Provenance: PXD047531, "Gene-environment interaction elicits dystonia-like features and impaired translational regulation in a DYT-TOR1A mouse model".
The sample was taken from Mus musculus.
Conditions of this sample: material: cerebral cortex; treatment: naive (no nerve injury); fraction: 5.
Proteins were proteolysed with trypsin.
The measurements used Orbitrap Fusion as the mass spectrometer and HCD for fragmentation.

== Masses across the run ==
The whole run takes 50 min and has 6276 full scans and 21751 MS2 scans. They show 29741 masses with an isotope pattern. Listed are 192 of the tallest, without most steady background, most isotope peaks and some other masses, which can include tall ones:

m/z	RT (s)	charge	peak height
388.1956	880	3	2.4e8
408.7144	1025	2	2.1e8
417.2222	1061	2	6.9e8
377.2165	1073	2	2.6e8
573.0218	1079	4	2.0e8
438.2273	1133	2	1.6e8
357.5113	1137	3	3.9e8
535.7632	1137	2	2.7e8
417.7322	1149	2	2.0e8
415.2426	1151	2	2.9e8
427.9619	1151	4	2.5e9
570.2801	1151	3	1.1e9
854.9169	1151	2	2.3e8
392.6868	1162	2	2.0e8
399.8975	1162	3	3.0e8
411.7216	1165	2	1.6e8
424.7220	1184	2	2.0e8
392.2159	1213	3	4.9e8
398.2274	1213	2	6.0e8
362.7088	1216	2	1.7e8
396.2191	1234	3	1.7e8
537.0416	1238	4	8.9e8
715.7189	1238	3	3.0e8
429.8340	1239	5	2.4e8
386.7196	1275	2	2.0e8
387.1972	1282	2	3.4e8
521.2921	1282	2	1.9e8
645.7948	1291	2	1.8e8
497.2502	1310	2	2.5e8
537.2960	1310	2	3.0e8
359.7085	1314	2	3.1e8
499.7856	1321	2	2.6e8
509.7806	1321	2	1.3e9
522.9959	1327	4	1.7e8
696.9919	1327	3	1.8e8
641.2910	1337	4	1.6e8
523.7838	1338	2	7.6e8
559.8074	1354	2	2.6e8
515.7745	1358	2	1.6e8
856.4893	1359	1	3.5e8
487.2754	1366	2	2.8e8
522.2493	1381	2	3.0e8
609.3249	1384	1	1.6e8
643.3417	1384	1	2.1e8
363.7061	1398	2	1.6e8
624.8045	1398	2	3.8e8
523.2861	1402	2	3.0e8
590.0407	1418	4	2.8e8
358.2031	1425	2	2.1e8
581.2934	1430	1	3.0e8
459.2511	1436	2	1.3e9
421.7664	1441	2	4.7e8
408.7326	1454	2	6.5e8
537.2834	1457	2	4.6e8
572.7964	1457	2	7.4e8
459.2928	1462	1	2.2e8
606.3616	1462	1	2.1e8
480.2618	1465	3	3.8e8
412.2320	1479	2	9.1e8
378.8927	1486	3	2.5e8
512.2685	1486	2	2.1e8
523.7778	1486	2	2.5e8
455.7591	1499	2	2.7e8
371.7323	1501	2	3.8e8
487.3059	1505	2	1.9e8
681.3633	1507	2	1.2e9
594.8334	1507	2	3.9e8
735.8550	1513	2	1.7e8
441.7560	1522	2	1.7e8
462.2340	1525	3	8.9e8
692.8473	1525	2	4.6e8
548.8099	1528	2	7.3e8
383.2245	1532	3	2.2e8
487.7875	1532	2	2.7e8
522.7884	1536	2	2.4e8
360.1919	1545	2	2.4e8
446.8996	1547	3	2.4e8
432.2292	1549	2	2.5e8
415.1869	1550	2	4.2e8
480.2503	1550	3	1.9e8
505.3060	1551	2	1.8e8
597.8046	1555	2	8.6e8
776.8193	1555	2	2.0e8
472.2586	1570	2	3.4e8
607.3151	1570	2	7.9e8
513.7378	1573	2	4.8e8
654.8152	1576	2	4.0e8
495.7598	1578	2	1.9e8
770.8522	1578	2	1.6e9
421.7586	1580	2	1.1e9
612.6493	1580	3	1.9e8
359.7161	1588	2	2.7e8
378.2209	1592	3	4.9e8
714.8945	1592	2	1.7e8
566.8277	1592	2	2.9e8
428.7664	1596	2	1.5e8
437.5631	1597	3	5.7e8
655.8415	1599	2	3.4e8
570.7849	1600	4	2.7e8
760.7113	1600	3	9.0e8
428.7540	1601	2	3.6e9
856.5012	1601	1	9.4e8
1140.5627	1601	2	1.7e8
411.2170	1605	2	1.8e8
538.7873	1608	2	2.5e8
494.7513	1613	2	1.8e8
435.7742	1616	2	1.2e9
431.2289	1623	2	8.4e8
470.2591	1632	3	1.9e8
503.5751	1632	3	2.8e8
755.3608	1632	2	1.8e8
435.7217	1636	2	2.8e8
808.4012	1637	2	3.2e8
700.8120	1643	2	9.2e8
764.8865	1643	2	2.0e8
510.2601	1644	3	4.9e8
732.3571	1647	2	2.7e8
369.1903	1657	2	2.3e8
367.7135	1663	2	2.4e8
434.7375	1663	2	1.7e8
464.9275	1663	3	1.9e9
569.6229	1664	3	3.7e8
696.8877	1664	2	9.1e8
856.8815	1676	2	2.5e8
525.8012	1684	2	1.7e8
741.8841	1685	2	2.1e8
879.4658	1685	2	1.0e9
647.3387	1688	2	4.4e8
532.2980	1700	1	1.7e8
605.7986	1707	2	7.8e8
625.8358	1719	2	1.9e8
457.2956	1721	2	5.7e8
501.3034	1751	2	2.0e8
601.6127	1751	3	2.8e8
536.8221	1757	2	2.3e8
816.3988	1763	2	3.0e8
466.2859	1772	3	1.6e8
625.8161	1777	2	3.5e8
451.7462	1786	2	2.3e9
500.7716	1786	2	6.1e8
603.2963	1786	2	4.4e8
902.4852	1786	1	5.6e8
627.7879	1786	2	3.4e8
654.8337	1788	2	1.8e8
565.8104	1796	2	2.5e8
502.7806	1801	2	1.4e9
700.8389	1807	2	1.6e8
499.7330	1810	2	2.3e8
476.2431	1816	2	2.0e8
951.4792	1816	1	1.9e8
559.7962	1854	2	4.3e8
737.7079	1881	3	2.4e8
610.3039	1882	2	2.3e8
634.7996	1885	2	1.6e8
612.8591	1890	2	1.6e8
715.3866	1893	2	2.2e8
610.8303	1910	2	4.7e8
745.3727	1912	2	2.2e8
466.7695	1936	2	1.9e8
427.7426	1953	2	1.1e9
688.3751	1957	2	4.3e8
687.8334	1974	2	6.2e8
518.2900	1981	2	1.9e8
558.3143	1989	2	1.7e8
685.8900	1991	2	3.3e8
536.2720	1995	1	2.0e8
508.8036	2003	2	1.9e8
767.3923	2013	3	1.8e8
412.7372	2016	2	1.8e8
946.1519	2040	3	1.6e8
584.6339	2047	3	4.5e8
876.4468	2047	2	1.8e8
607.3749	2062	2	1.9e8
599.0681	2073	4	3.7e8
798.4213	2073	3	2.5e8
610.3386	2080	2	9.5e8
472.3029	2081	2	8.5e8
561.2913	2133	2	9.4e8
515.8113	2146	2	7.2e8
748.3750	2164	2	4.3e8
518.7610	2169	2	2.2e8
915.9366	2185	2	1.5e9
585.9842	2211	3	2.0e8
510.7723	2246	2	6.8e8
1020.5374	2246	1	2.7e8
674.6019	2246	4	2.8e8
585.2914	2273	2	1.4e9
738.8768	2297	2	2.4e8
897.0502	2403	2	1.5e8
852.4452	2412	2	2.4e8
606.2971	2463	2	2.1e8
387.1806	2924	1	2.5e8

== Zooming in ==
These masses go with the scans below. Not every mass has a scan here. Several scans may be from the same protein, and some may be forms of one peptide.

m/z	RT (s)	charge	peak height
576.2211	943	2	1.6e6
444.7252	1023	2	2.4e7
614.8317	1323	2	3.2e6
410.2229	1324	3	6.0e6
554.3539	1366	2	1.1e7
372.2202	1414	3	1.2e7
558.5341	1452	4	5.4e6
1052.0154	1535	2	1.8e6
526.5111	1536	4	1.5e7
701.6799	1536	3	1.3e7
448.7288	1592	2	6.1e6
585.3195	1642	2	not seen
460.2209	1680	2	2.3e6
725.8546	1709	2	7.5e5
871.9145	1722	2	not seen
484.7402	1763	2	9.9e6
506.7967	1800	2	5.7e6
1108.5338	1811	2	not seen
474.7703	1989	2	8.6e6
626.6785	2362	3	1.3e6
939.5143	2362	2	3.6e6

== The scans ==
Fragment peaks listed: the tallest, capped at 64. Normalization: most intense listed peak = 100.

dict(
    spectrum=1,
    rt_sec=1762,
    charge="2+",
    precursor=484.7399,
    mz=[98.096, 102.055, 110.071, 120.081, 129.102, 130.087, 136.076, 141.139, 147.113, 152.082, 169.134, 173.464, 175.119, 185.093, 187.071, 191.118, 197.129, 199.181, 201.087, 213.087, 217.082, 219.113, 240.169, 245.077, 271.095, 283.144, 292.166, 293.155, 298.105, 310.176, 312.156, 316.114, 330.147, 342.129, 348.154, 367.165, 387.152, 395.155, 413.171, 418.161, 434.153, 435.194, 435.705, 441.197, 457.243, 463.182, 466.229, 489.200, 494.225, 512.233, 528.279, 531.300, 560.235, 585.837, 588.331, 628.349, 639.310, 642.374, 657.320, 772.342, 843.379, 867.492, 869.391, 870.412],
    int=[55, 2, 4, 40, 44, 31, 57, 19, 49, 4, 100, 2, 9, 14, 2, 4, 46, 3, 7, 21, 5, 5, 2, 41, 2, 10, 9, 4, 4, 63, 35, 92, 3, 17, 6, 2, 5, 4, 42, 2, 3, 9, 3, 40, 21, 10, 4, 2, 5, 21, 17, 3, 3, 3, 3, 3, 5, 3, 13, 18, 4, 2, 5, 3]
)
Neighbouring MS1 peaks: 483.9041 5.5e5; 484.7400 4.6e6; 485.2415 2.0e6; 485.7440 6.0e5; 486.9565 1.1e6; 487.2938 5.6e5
Peak assignments: y1 +K at 147.113, y2 +Y at 310.176, y3 +F at 457.243, y4 +A at 528.279, y5 +E at 657.320, y6 +D at 772.342, y7 +A at 843.379, b2 +(+26)-VA at 197.129, b3 +D at 312.156, b4 +E at 441.197, b5 +A at 512.233, y1-H2O at 129.102, y1-NH3 at 130.087, y2-H2O at 292.166, y2-NH3 at 293.155, y5-H2O at 639.310, b5-H2O at 494.225, a1 at 98.096, a2 at 169.134, internal-AD at 187.071, internal-AF-CO at 191.118, internal-EA at 201.087, internal-DE-CO at 217.082, internal-AF at 219.113, internal-DE at 245.077, internal-ADE-H2O at 298.105, internal-ADE at 316.114, internal-EAF at 348.154, internal-ADEA at 387.152, internal-DEAF at 463.182, imm. E at 102.055, imm. F at 120.081, imm. Y at 136.076
Peptide: (+26)-VADEAFYK, probability 90%
Source protein: Clathrin light chain A (Clta, O08585)

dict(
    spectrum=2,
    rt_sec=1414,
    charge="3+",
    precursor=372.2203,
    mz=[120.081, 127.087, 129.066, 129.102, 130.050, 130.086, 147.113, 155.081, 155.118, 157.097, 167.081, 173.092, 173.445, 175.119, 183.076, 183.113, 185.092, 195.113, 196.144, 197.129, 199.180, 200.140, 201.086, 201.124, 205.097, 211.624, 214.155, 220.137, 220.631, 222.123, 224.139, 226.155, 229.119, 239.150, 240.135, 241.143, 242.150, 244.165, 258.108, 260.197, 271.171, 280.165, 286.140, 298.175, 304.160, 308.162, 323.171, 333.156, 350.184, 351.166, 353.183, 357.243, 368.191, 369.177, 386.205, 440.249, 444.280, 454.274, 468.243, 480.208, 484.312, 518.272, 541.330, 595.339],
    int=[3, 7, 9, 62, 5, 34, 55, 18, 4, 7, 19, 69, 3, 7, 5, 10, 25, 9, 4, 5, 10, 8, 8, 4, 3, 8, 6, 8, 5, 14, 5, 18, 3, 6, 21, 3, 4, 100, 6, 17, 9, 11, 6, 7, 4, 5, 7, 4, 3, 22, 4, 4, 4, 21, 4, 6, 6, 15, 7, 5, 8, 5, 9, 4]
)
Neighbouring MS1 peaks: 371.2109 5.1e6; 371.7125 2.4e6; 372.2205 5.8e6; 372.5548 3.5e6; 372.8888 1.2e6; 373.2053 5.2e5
Peak assignments: nothing assigned
Peptide: not identified

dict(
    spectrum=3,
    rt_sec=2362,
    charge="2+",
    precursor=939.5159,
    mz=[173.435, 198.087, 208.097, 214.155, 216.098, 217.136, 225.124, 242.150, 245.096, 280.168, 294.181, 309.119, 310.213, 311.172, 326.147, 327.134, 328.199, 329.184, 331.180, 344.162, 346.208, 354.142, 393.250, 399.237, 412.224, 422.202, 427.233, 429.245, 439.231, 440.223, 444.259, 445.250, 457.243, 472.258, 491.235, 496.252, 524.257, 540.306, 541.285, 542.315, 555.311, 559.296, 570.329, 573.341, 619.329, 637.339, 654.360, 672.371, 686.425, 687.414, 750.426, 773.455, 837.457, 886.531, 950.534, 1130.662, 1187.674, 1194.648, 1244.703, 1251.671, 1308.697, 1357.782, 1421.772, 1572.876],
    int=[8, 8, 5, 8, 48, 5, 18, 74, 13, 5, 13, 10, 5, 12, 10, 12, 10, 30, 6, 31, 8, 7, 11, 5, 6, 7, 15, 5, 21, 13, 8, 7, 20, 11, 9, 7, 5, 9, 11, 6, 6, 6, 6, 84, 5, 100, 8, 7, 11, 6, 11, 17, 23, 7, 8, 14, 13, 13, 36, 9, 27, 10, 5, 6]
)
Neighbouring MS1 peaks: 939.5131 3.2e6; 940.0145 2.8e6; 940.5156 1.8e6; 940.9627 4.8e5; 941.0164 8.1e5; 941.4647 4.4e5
Peak assignments: y2 +FK at 294.181, y3 +V at 393.250, y5 +PM(ox) at 637.339, y6 +L at 750.426, y7 +S at 837.457, y8 +L at 950.534, y10 +PF at 1194.648, y11 +G at 1251.671, y12 +G at 1308.697, y13 +I at 1421.772, b2 +IQ at 242.150, b3 +S at 329.184, b4 +Q at 457.243, b5 +I at 570.329, y5-CH4SO at 573.341, y6-CH4SO at 686.425, y7-CH4SO at 773.455, y9-H2O(2+) at 540.306, y10-CH4SO at 1130.662, y12-CH4SO at 1244.703, y13-CH4SO at 1357.782, y15-CH4SO at 1572.876, b2-NH3 at 225.124, b3-H2O at 311.172, b4-H2O at 439.231, b4-NH3 at 440.223, a2 at 214.155, a4 at 429.245, internal-QS-H2O at 198.087, internal-QS at 216.098, internal-PM(ox) at 245.096, internal-PM(ox)V at 344.162, internal-PM(ox)VF at 491.235
Peptide: IQSQIGGPFLSLPM(ox)VFK, probability 99%
Source protein: Mitochondrial nicotinamide adenine dinucleotide transporter SLC25A51 (Slc25a51, Q5HZI9)

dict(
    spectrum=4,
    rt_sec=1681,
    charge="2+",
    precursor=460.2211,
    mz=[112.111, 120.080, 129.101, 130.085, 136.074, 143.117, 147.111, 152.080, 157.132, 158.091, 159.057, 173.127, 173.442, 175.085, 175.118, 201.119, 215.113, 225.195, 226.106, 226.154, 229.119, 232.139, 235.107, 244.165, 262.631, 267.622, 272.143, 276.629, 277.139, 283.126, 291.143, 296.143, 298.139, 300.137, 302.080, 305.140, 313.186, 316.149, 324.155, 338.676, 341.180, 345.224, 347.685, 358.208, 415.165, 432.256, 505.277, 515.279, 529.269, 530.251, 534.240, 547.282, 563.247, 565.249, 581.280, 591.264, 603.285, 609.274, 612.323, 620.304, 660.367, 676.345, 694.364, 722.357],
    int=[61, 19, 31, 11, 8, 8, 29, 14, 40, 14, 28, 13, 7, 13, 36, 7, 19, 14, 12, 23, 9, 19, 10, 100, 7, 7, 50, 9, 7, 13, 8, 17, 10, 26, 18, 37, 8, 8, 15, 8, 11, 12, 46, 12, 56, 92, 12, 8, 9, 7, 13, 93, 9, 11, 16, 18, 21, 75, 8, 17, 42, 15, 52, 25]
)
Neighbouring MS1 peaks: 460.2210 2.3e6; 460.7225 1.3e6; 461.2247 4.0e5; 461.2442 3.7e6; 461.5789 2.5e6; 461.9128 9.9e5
Peak assignments: y1 +K at 147.111, y2 +P at 244.165, y3 +N at 358.208, y4 +F at 505.277, y5 +D at 620.304, b2 +(+26)-LC(cam) at 300.137, b3 +D at 415.165, y1-H2O at 129.101, y1-NH3 at 130.085, y2-H2O at 226.154, y3-NH3 at 341.180, a1 at 112.111, a2 at 272.143, imm. F at 120.080
Peptide: (+26)-LC(cam)DFNPK, probability 90%
Source protein: Clathrin light chain A (Clta, O08585) (or a close relative)

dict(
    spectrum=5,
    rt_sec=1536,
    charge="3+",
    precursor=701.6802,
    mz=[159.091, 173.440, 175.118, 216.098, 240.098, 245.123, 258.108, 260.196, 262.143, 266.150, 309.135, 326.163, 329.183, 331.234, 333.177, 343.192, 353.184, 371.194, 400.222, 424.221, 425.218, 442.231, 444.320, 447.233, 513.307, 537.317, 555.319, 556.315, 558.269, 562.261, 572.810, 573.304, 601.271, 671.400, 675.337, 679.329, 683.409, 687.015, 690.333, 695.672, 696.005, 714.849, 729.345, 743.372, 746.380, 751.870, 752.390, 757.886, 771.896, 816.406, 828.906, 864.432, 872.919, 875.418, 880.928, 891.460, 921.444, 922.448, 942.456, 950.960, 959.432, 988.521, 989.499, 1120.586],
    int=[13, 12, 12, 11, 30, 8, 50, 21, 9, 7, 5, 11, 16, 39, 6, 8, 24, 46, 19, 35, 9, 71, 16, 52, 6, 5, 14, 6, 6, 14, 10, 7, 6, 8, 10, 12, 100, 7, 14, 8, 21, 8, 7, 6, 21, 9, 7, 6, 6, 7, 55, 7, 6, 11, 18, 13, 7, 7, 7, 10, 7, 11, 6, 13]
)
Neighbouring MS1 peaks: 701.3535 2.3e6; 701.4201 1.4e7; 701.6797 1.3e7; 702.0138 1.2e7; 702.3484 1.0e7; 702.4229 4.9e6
Peak assignments: y1 +R at 175.118, y4 +ANS at 447.233, y5 +D at 562.261, y6 +L at 675.337, y7 +A at 746.380, y8 +E at 875.418, y9 +L at 988.521, y10(2+) +R at 572.810, y13(2+) +QTE at 751.870, y14(2+) +E at 816.406, y15(2+) +E at 880.928, b2 +WR at 343.192, b4 +EE at 601.271, b5 +Q at 729.345, b7 +TE at 959.432, b8(2+) +R at 558.269, b10(2+) +LE at 679.329, b11(2+) +A at 714.849, b13(2+) +LD at 828.906, b14(2+) +A at 864.432, b15(2+) +N at 921.444, y2-NH3 at 245.123, y13-NH3(2+) at 743.372, b2-NH3 at 326.163, prec-H2O(3+) at 695.672, prec-NH3(3+) at 696.005, internal-ALDA at 371.194, imm. W at 159.091
Peptide: WREEQTERLEALDANSR, probability 99%
Source protein: Clathrin light chain A (Clta, O08585)

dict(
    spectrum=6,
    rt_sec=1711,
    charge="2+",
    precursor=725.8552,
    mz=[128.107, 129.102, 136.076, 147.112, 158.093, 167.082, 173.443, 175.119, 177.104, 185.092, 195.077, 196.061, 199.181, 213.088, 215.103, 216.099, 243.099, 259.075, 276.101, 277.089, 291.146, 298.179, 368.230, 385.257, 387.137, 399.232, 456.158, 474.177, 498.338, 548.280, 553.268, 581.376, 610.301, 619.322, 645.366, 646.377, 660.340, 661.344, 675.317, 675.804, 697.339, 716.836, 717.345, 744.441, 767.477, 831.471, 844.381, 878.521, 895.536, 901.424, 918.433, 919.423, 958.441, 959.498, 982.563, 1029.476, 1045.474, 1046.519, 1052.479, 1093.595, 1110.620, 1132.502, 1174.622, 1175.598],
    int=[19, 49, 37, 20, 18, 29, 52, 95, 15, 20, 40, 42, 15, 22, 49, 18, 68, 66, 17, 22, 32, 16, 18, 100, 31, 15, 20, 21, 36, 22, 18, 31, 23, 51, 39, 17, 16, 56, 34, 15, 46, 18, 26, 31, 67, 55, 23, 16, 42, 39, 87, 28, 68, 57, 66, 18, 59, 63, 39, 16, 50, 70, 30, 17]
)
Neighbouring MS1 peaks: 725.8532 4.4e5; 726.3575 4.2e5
Peak assignments: y1 +R at 175.119, y3 +PL at 385.257, y4 +L at 498.338, y5 +M(ox) at 645.366, y6 +V at 744.441, y7 +S at 831.471, y10 +QSQ at 1174.622, y11(2+) +M(ox) at 661.344, b2 +EM(ox) at 277.089, y1-NH3 at 158.093, y3-NH3 at 368.230, y5-CH4SO at 581.376, y7-CH4SO at 767.477, y8-CH4SO at 895.536, y9-CH4SO at 982.563, y10-CH4SO at 1110.620, b2-CH4SO at 213.088, b2-H2O at 259.075, b3-H2O at 387.137, prec-H2O(2+) at 716.836, prec-NH3(2+) at 717.345
Peptide: EM(ox)QSQSVM(ox)LPLR, probability 99%
Source protein: Complement C1q tumor necrosis factor-related protein 4 (C1qtnf4, Q8R066)

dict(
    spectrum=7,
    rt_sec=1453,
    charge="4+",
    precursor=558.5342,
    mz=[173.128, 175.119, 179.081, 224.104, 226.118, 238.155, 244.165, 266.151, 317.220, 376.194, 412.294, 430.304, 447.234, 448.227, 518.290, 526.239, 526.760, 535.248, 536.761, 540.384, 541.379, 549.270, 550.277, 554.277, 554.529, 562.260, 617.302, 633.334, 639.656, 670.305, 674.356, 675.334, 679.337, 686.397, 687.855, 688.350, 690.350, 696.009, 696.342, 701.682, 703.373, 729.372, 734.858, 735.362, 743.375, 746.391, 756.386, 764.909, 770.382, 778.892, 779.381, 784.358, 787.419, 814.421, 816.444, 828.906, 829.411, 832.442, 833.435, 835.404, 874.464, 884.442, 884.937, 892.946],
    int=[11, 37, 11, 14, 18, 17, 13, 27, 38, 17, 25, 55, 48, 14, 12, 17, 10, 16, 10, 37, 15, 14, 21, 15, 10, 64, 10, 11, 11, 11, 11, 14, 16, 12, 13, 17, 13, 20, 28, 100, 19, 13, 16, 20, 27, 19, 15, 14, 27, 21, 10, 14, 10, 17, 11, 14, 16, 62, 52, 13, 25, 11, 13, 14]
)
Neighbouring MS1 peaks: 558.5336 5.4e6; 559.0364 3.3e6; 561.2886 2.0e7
Compared with scan 5, the neutral mass is about 128.09 Da heavier. Recurring here: scan 5's y1, y4, y5, y6 and y7. Shifted by that mass, divided by the ion's charge: that scan's b4 to 729.372 (b5 here), b10(2+) to 743.375 (b11(2+) here), b11(2+) to 778.892 (b12(2+) here), b13(2+) to 892.946 (b14(2+) here).
Peak assignments: y1 +R at 175.119, y3 +NS at 376.194, y4 +A at 447.234, y5 +D at 562.260, y6 +L at 675.334, y7 +A at 746.391, y12(2+) at 687.855, y16(3+) at 639.656, y17(3+) +W at 701.682, b5 at 729.372, b11(2+) at 743.375, b12(2+) +A at 778.892, b14(2+) +LD at 892.946, y12-NH3(2+) at 679.337, b8-H2O(2+) at 535.248, b11-NH3(2+) at 734.858, b12-NH3(2+) at 770.382, b14-NH3(2+) at 884.442, prec-NH3(4+) at 554.277, prec-NH3(4+) iso1 at 554.529, b11-NH3(2+) iso1 at 735.362, b14-NH3(2+) iso1 at 884.937
Peptide: KWREEQTERLEALDANSR, probability 99%
Source protein: Clathrin light chain A (Clta, O08585)

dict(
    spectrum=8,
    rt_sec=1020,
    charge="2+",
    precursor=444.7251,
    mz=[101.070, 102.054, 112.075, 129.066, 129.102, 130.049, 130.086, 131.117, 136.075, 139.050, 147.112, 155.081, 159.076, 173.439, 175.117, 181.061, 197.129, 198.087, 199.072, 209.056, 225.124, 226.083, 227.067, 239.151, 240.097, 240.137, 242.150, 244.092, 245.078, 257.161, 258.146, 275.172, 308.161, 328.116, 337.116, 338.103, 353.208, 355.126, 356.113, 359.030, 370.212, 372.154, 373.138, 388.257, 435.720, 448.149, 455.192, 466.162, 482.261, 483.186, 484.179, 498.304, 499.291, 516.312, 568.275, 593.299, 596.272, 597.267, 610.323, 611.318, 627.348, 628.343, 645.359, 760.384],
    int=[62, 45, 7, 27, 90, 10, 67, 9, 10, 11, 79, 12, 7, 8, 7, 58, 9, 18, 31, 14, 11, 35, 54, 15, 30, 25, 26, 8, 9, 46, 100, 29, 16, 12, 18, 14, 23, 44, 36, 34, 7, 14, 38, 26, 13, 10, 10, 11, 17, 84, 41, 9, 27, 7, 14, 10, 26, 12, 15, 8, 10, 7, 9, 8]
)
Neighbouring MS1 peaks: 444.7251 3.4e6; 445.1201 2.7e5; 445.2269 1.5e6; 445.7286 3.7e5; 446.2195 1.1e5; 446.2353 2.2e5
Peak assignments: y1 +K at 147.112, y2 +Q at 275.172, y3 +L at 388.257, y4 +Q at 516.312, y5 +E at 645.359, y6 +D at 760.384, b2 +QD at 244.092, b3 +E at 373.138, y1-H2O at 129.102, y1-NH3 at 130.086, y2-H2O at 257.161, y2-NH3 at 258.146, y4-H2O at 498.304, y4-NH3 at 499.291, y5-H2O at 627.348, b2-H2O at 226.083, b2-NH3 at 227.067, b3-H2O at 355.126, b3-NH3 at 356.113, b4-H2O at 483.186, b5-H2O at 596.272, a1 at 101.070, prec-H2O(2+) at 435.720, internal-QL at 242.150, internal-DE at 245.078, internal-QLQ at 370.212, imm. E at 102.054
Peptide: QDEQLQK, probability 99%
Source protein: Clathrin light chain A (Clta, O08585)

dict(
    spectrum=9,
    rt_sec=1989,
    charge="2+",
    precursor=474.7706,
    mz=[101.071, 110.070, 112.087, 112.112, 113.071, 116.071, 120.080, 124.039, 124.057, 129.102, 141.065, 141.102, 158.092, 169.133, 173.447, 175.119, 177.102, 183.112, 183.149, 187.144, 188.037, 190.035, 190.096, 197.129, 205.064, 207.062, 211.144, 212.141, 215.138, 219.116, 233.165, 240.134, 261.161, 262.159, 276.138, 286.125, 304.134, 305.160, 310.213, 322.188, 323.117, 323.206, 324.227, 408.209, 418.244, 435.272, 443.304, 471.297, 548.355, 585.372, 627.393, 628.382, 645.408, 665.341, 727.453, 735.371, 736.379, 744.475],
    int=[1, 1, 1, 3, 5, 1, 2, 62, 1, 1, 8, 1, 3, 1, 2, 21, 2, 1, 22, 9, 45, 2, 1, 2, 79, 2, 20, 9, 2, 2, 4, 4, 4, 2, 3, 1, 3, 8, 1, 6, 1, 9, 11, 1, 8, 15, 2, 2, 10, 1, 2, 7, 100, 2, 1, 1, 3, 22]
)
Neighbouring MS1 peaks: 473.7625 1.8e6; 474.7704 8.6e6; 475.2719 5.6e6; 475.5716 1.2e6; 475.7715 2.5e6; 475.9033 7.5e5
Peak assignments: y1 +R at 175.119, y2 +F at 322.188, y3 +L at 435.272, y4 +I at 548.355, y5 +P at 645.408, y5(2+) at 323.206, y6 +V at 744.475, b2 +GM(ox) at 205.064, b3 +V at 304.134, y1-NH3 at 158.092, y2-NH3 at 305.160, y3-NH3 at 418.244, y5-NH3 at 628.382, y6-NH3 at 727.453, b2-CH4SO at 141.065, b3-CH4SO at 240.134, b3-H2O at 286.125, a3 at 276.138, internal-VP-CO at 169.133, internal-PI-CO at 183.149, internal-VP at 197.129, internal-PI at 211.144, internal-LF-CO at 233.165, internal-LF at 261.161, internal-VPI at 310.213, internal-PIL at 324.227, internal-PILF at 471.297, imm. R-NH3 at 112.087, imm. F at 120.080
Peptide: GM(ox)VPILFR, probability 99%
Source protein: Mitochondrial nicotinamide adenine dinucleotide transporter SLC25A51 (Slc25a51, Q5HZI9)

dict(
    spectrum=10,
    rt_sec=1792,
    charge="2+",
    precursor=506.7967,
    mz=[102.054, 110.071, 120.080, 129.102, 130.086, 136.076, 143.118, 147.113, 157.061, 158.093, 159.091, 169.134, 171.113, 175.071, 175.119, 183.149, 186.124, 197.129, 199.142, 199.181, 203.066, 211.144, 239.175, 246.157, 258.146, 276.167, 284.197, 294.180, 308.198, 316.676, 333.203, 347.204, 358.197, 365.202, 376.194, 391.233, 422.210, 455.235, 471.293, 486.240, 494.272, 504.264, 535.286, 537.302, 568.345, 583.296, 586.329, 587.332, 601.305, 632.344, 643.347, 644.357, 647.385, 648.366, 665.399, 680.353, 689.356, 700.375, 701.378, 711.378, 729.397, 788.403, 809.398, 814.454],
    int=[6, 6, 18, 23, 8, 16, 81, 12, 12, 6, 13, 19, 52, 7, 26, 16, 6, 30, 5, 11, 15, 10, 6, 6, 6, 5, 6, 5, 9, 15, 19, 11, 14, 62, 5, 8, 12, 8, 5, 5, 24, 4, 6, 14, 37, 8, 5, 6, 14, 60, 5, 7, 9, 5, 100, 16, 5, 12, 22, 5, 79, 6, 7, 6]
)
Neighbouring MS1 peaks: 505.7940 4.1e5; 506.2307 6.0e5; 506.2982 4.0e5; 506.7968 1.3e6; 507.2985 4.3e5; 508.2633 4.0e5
Peak assignments: y1 +K at 147.113, y3 +M(ox)Q at 422.210, y4 +L at 535.286, y5 +P at 632.344, y5(2+) at 316.676, y6 +P at 729.397, y6(2+) at 365.202, b2 +GI at 171.113, b3 +L at 284.197, y1-H2O at 129.102, y1-NH3 at 130.086, y2-NH3 at 258.146, y4-CH4SO at 471.293, y5-CH4SO at 568.345, y6-CH4SO at 665.399, y6-CH4SO(2+) at 333.203, a2 at 143.118, internal-LPP at 308.198, internal-PPLM(ox) at 455.235, internal-PLM(ox)Q at 486.240
Peptide: GILPPLM(ox)QK, probability 99%
Source protein: Mitochondrial nicotinamide adenine dinucleotide transporter SLC25A51 (Slc25a51, Q5HZI9)

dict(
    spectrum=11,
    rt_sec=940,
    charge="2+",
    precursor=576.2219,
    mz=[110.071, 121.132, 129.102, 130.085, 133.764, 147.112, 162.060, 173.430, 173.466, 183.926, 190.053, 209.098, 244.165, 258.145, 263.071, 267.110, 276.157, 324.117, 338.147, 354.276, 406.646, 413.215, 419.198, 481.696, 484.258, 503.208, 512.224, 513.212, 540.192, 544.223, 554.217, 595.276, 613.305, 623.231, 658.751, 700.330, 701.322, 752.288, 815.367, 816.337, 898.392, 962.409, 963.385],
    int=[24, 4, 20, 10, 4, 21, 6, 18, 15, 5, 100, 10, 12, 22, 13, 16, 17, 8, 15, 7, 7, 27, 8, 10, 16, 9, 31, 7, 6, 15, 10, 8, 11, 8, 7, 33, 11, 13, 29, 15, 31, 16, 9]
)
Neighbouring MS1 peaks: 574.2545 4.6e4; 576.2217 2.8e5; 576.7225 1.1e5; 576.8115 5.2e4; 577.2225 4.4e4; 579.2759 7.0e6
Peak assignments: y1 +K at 147.112, y2 +E at 276.157, y3 +H at 413.215, y4 +A at 484.258, y5 +E at 613.305, y6 +S at 700.330, y7 +D at 815.367, y8 +M(ox) at 962.409, y8(2+) at 481.696, b1 +(ac)-M(ox) at 190.053, y1-H2O at 129.102, y1-NH3 at 130.085, y2-H2O at 258.145, y5-H2O at 595.276, y8-CH4SO at 898.392, a1 at 162.060, prec-CH4SO(2+) at 544.223, internal-M(ox)D at 263.071, internal-HE at 267.110, internal-EAH at 338.147, imm. H at 110.071
Peptide: (ac)-M(ox)M(ox)DSEAHEK, probability 99%
Source protein: Mitochondrial nicotinamide adenine dinucleotide transporter SLC25A51 (Slc25a51, Q5HZI9)

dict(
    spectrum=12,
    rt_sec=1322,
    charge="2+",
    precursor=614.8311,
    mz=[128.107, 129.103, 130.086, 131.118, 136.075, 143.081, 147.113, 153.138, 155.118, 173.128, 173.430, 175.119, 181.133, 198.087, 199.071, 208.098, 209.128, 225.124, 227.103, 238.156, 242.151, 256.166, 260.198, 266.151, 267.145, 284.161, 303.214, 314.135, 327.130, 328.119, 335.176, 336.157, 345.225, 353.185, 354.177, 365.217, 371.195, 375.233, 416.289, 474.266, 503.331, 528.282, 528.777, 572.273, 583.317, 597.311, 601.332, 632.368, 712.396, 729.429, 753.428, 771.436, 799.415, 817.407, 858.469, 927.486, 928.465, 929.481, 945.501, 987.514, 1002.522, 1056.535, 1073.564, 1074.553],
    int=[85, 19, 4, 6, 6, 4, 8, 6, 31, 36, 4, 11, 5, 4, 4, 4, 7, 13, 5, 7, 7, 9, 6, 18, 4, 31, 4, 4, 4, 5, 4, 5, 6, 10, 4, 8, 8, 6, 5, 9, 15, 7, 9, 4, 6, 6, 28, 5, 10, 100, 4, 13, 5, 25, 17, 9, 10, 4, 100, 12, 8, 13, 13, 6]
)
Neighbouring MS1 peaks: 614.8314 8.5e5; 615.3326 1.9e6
Peak assignments: y1 +K at 147.113, y2 +R at 303.214, y4 +SI at 503.331, y5 +E at 632.368, y6 +P at 729.429, y6(2+) at 365.217, y7 +E at 858.469, y8 +S at 945.501, y9 +Q at 1073.564, b2 +(ac)-LQ at 284.161, b3 +S at 371.195, y1-H2O at 129.103, y1-NH3 at 130.086, y6-NH3 at 712.396, y8-H2O at 927.486, y8-NH3 at 928.465, y9-NH3 at 1056.535, y9-H2O(2+) at 528.282, y9-NH3(2+) at 528.777, b2-H2O at 266.151, b3-H2O at 353.185, a1 at 128.107, a2 at 256.166, internal-EP at 227.103, internal-SEP at 314.135, internal-PESIR at 583.317
Peptide: (ac)-LQSEPESIRK, probability 85%
Source protein: Clathrin light chain A (Clta, O08585)

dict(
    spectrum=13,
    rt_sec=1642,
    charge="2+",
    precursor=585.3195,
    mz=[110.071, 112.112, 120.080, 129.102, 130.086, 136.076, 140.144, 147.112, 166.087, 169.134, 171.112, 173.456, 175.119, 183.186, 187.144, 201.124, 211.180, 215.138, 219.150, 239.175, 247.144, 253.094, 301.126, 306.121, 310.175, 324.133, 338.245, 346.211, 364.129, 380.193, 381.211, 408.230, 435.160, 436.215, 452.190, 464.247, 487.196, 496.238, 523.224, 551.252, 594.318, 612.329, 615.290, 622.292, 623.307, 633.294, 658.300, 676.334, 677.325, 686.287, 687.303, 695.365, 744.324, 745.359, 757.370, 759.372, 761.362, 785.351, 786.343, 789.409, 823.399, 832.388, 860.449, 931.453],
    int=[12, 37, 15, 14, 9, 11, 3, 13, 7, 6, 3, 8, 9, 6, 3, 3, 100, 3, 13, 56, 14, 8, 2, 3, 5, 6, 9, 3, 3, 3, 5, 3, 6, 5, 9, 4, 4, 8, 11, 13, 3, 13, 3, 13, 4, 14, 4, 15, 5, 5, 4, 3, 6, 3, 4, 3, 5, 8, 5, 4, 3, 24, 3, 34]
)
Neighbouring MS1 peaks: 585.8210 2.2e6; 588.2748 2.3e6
Peak assignments: y1 +K at 147.112, y2 +Y at 310.175, y3 +A at 381.211, y4 +D at 496.238, y5 +H at 633.294, y6 +Q at 761.362, y7 +A at 832.388, y8 +V at 931.453, b2 +(+26)-VL at 239.175, b3 +V at 338.245, b8 at 860.449, y1-H2O at 129.102, y1-NH3 at 130.086, y5-H2O at 615.290, y6-NH3 at 744.324, a2 at 211.180, internal-VA at 171.112, internal-HD at 253.094, internal-AQHD at 452.190, internal-HDAY at 487.196, imm. H at 110.071, imm. Y at 136.076
Peptide: (+26)-VLVAQHDAYK, probability 85%
Source protein: Electron transfer flavoprotein subunit alpha, mitochondrial (Etfa, Q99LC5)

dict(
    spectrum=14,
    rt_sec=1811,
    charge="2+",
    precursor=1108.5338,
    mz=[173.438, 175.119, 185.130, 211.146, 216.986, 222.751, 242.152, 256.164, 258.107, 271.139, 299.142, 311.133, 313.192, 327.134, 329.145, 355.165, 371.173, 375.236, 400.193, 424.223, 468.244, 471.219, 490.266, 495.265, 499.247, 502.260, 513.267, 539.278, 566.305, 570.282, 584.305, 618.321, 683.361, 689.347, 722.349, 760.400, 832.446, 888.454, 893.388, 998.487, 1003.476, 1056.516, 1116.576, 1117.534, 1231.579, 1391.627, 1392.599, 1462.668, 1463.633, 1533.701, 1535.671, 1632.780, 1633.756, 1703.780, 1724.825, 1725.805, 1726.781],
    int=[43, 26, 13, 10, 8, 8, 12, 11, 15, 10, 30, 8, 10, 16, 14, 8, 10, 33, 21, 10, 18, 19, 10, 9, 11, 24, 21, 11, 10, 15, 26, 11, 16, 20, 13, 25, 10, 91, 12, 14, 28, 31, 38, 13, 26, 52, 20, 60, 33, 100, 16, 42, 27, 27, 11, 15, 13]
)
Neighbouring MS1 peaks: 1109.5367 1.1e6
Peak assignments: y1 +R at 175.119, y3 +TV at 375.236, y4 +D at 490.266, y5 +Q at 618.321, y6 +A at 689.347, y7 +A at 760.400, y9 +GA at 888.454, y10 +D at 1003.476, y11 +L at 1116.576, y12 +D at 1231.579, y13 +C(cam) at 1391.627, y14 +A at 1462.668, y15 +A at 1533.701, y16 +V at 1632.780, y17 +A at 1703.780, b2 +LA at 185.130, b3 +A at 256.164, b6 +EGA at 513.267, b7 +A at 584.305, b8 +V at 683.361, b19 at 1726.781, b5-H2O at 424.223, b6-H2O at 495.265, internal-AAV at 242.152, internal-AEG at 258.107, internal-AAQ at 271.139, internal-AAEG at 329.145
Peptide: LAAEGAAVAAC(cam)DLDGAAAQDTVR, probability 99%
Source protein: (3R)-3-hydroxyacyl-CoA dehydrogenase (Hsd17b8, P50171)

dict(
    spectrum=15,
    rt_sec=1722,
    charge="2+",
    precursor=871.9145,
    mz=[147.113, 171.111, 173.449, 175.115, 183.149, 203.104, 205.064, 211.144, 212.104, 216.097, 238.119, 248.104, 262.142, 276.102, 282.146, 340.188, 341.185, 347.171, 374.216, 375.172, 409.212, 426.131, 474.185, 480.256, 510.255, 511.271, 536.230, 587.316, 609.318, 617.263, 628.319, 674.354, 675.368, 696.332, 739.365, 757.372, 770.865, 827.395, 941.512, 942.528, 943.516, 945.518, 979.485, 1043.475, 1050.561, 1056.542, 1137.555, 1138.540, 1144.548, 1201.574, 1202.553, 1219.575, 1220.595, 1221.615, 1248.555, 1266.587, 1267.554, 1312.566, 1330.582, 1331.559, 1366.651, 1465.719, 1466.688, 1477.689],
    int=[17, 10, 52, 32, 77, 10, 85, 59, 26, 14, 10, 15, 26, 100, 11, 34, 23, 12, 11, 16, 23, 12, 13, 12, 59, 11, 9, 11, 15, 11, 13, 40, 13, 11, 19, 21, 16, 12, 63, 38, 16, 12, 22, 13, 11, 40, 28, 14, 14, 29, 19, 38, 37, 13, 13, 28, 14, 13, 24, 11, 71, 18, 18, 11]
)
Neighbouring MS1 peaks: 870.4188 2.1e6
Peak assignments: y1 +K at 147.113, y2 +D at 262.142, y3 +F at 409.212, y4 +T at 510.255, y5 +V at 609.318, y7 +M(ox)A at 827.395, y9 +SE at 1043.475, y12 +EGT at 1330.582, y14(2+) +PL at 770.865, b2 +TT at 203.104, y12-CH4SO at 1266.587, y12-H2O at 1312.566, b3-H2O at 282.146
Peptide: TTPLEGTSEM(ox)AVTFDK, probability 90%
Source protein: Complement C1q tumor necrosis factor-related protein 4 (C1qtnf4, Q8R066)

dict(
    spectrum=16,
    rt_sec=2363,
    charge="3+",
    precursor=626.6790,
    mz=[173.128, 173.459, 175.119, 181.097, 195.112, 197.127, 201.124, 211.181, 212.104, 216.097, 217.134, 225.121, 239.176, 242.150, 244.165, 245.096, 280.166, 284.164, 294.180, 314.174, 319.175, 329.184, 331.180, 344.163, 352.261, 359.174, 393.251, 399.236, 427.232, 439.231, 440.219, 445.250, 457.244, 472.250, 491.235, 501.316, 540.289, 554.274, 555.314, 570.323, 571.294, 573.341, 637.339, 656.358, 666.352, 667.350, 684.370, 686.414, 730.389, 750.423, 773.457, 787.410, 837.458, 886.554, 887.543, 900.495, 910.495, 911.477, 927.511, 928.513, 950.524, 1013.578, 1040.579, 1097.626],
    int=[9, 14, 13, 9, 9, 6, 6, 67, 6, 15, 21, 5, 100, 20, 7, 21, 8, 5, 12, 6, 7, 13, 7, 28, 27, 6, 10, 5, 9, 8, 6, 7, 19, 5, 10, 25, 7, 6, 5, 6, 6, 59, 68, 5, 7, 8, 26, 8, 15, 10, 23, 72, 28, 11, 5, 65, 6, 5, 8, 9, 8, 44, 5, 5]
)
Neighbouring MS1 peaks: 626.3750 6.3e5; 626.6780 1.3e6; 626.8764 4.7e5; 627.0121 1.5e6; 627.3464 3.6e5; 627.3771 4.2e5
Same neutral mass as scan 3, in a different charge state and at about the same time. Shared peaks include scan 3's b4, b5, y2, y3, y5, y6, y7 and y8.
Peak assignments: y2 +FK at 294.180, y3 +V at 393.251, y3(2+) at 197.127, y4 +M(ox) at 540.289, y5 +P at 637.339, y5(2+) at 319.175, y6 +L at 750.423, y7 +S at 837.458, y8 +L at 950.524, y9 +F at 1097.626, b2 +IQ at 242.150, b3 +S at 329.184, b4 +Q at 457.244, b5 +I at 570.323, b7 +GG at 684.370, y5-CH4SO at 573.341, y7-CH4SO at 773.457, b2-NH3 at 225.121, b4-H2O at 439.231, b4-NH3 at 440.219, b7-H2O at 666.352, b7-NH3 at 667.350, b9-H2O at 910.495, b9-NH3 at 911.477, internal-GGP at 212.104, internal-PM(ox)V at 344.163, internal-GGPF at 359.174, internal-PM(ox)VF at 491.235
Peptide: IQSQIGGPFLSLPM(ox)VFK, probability 99%
Source protein: Mitochondrial nicotinamide adenine dinucleotide transporter SLC25A51 (Slc25a51, Q5HZI9)

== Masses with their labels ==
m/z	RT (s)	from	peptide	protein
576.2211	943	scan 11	(ac)-M(ox)M(ox)DSEAHEK	Slc25a51
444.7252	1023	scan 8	QDEQLQK	Clta
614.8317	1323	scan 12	(ac)-LQSEPESIRK	Clta
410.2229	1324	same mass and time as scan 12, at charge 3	(ac)-LQSEPESIRK	Clta
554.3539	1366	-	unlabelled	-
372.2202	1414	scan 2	unlabelled	-
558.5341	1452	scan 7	KWREEQTERLEALDANSR	Clta
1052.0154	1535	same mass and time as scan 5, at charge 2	WREEQTERLEALDANSR	Clta
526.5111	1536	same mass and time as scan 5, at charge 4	WREEQTERLEALDANSR	Clta
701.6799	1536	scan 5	WREEQTERLEALDANSR	Clta
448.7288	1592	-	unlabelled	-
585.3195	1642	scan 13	(+26)-VLVAQHDAYK	Etfa
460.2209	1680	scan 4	(+26)-LC(cam)DFNPK	Clta (or a close relative)
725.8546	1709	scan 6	EM(ox)QSQSVM(ox)LPLR	C1qtnf4
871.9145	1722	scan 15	TTPLEGTSEM(ox)AVTFDK	C1qtnf4
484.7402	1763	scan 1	(+26)-VADEAFYK	Clta
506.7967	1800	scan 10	GILPPLM(ox)QK	Slc25a51
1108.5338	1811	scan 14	LAAEGAAVAAC(cam)DLDGAAAQDTVR	Hsd17b8
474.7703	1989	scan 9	GM(ox)VPILFR	Slc25a51
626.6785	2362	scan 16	IQSQIGGPFLSLPM(ox)VFK	Slc25a51
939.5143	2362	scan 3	IQSQIGGPFLSLPM(ox)VFK	Slc25a51

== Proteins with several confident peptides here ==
- Scans 1, 4, 5, 7, 8 and 12: 6 peptides of Clathrin light chain A (Clta, O08585). These scans cover residues 102-128, 149-155, 162-169 and 204-210 of its 235 residues. 1 of the peptides could also come from a close relative.
- Scans 3, 9, 10, 11 and 16: 4 peptides of Mitochondrial nicotinamide adenine dinucleotide transporter SLC25A51 (Slc25a51, Q5HZI9). These scans cover residues 1-9, 83-91, 176-183 and 240-256 of its 298 residues.
- Scans 6 and 15: 2 peptides of Complement C1q tumor necrosis factor-related protein 4 (C1qtnf4, Q8R066). These scans cover residues 36-51 and 266-277 of its 326 residues.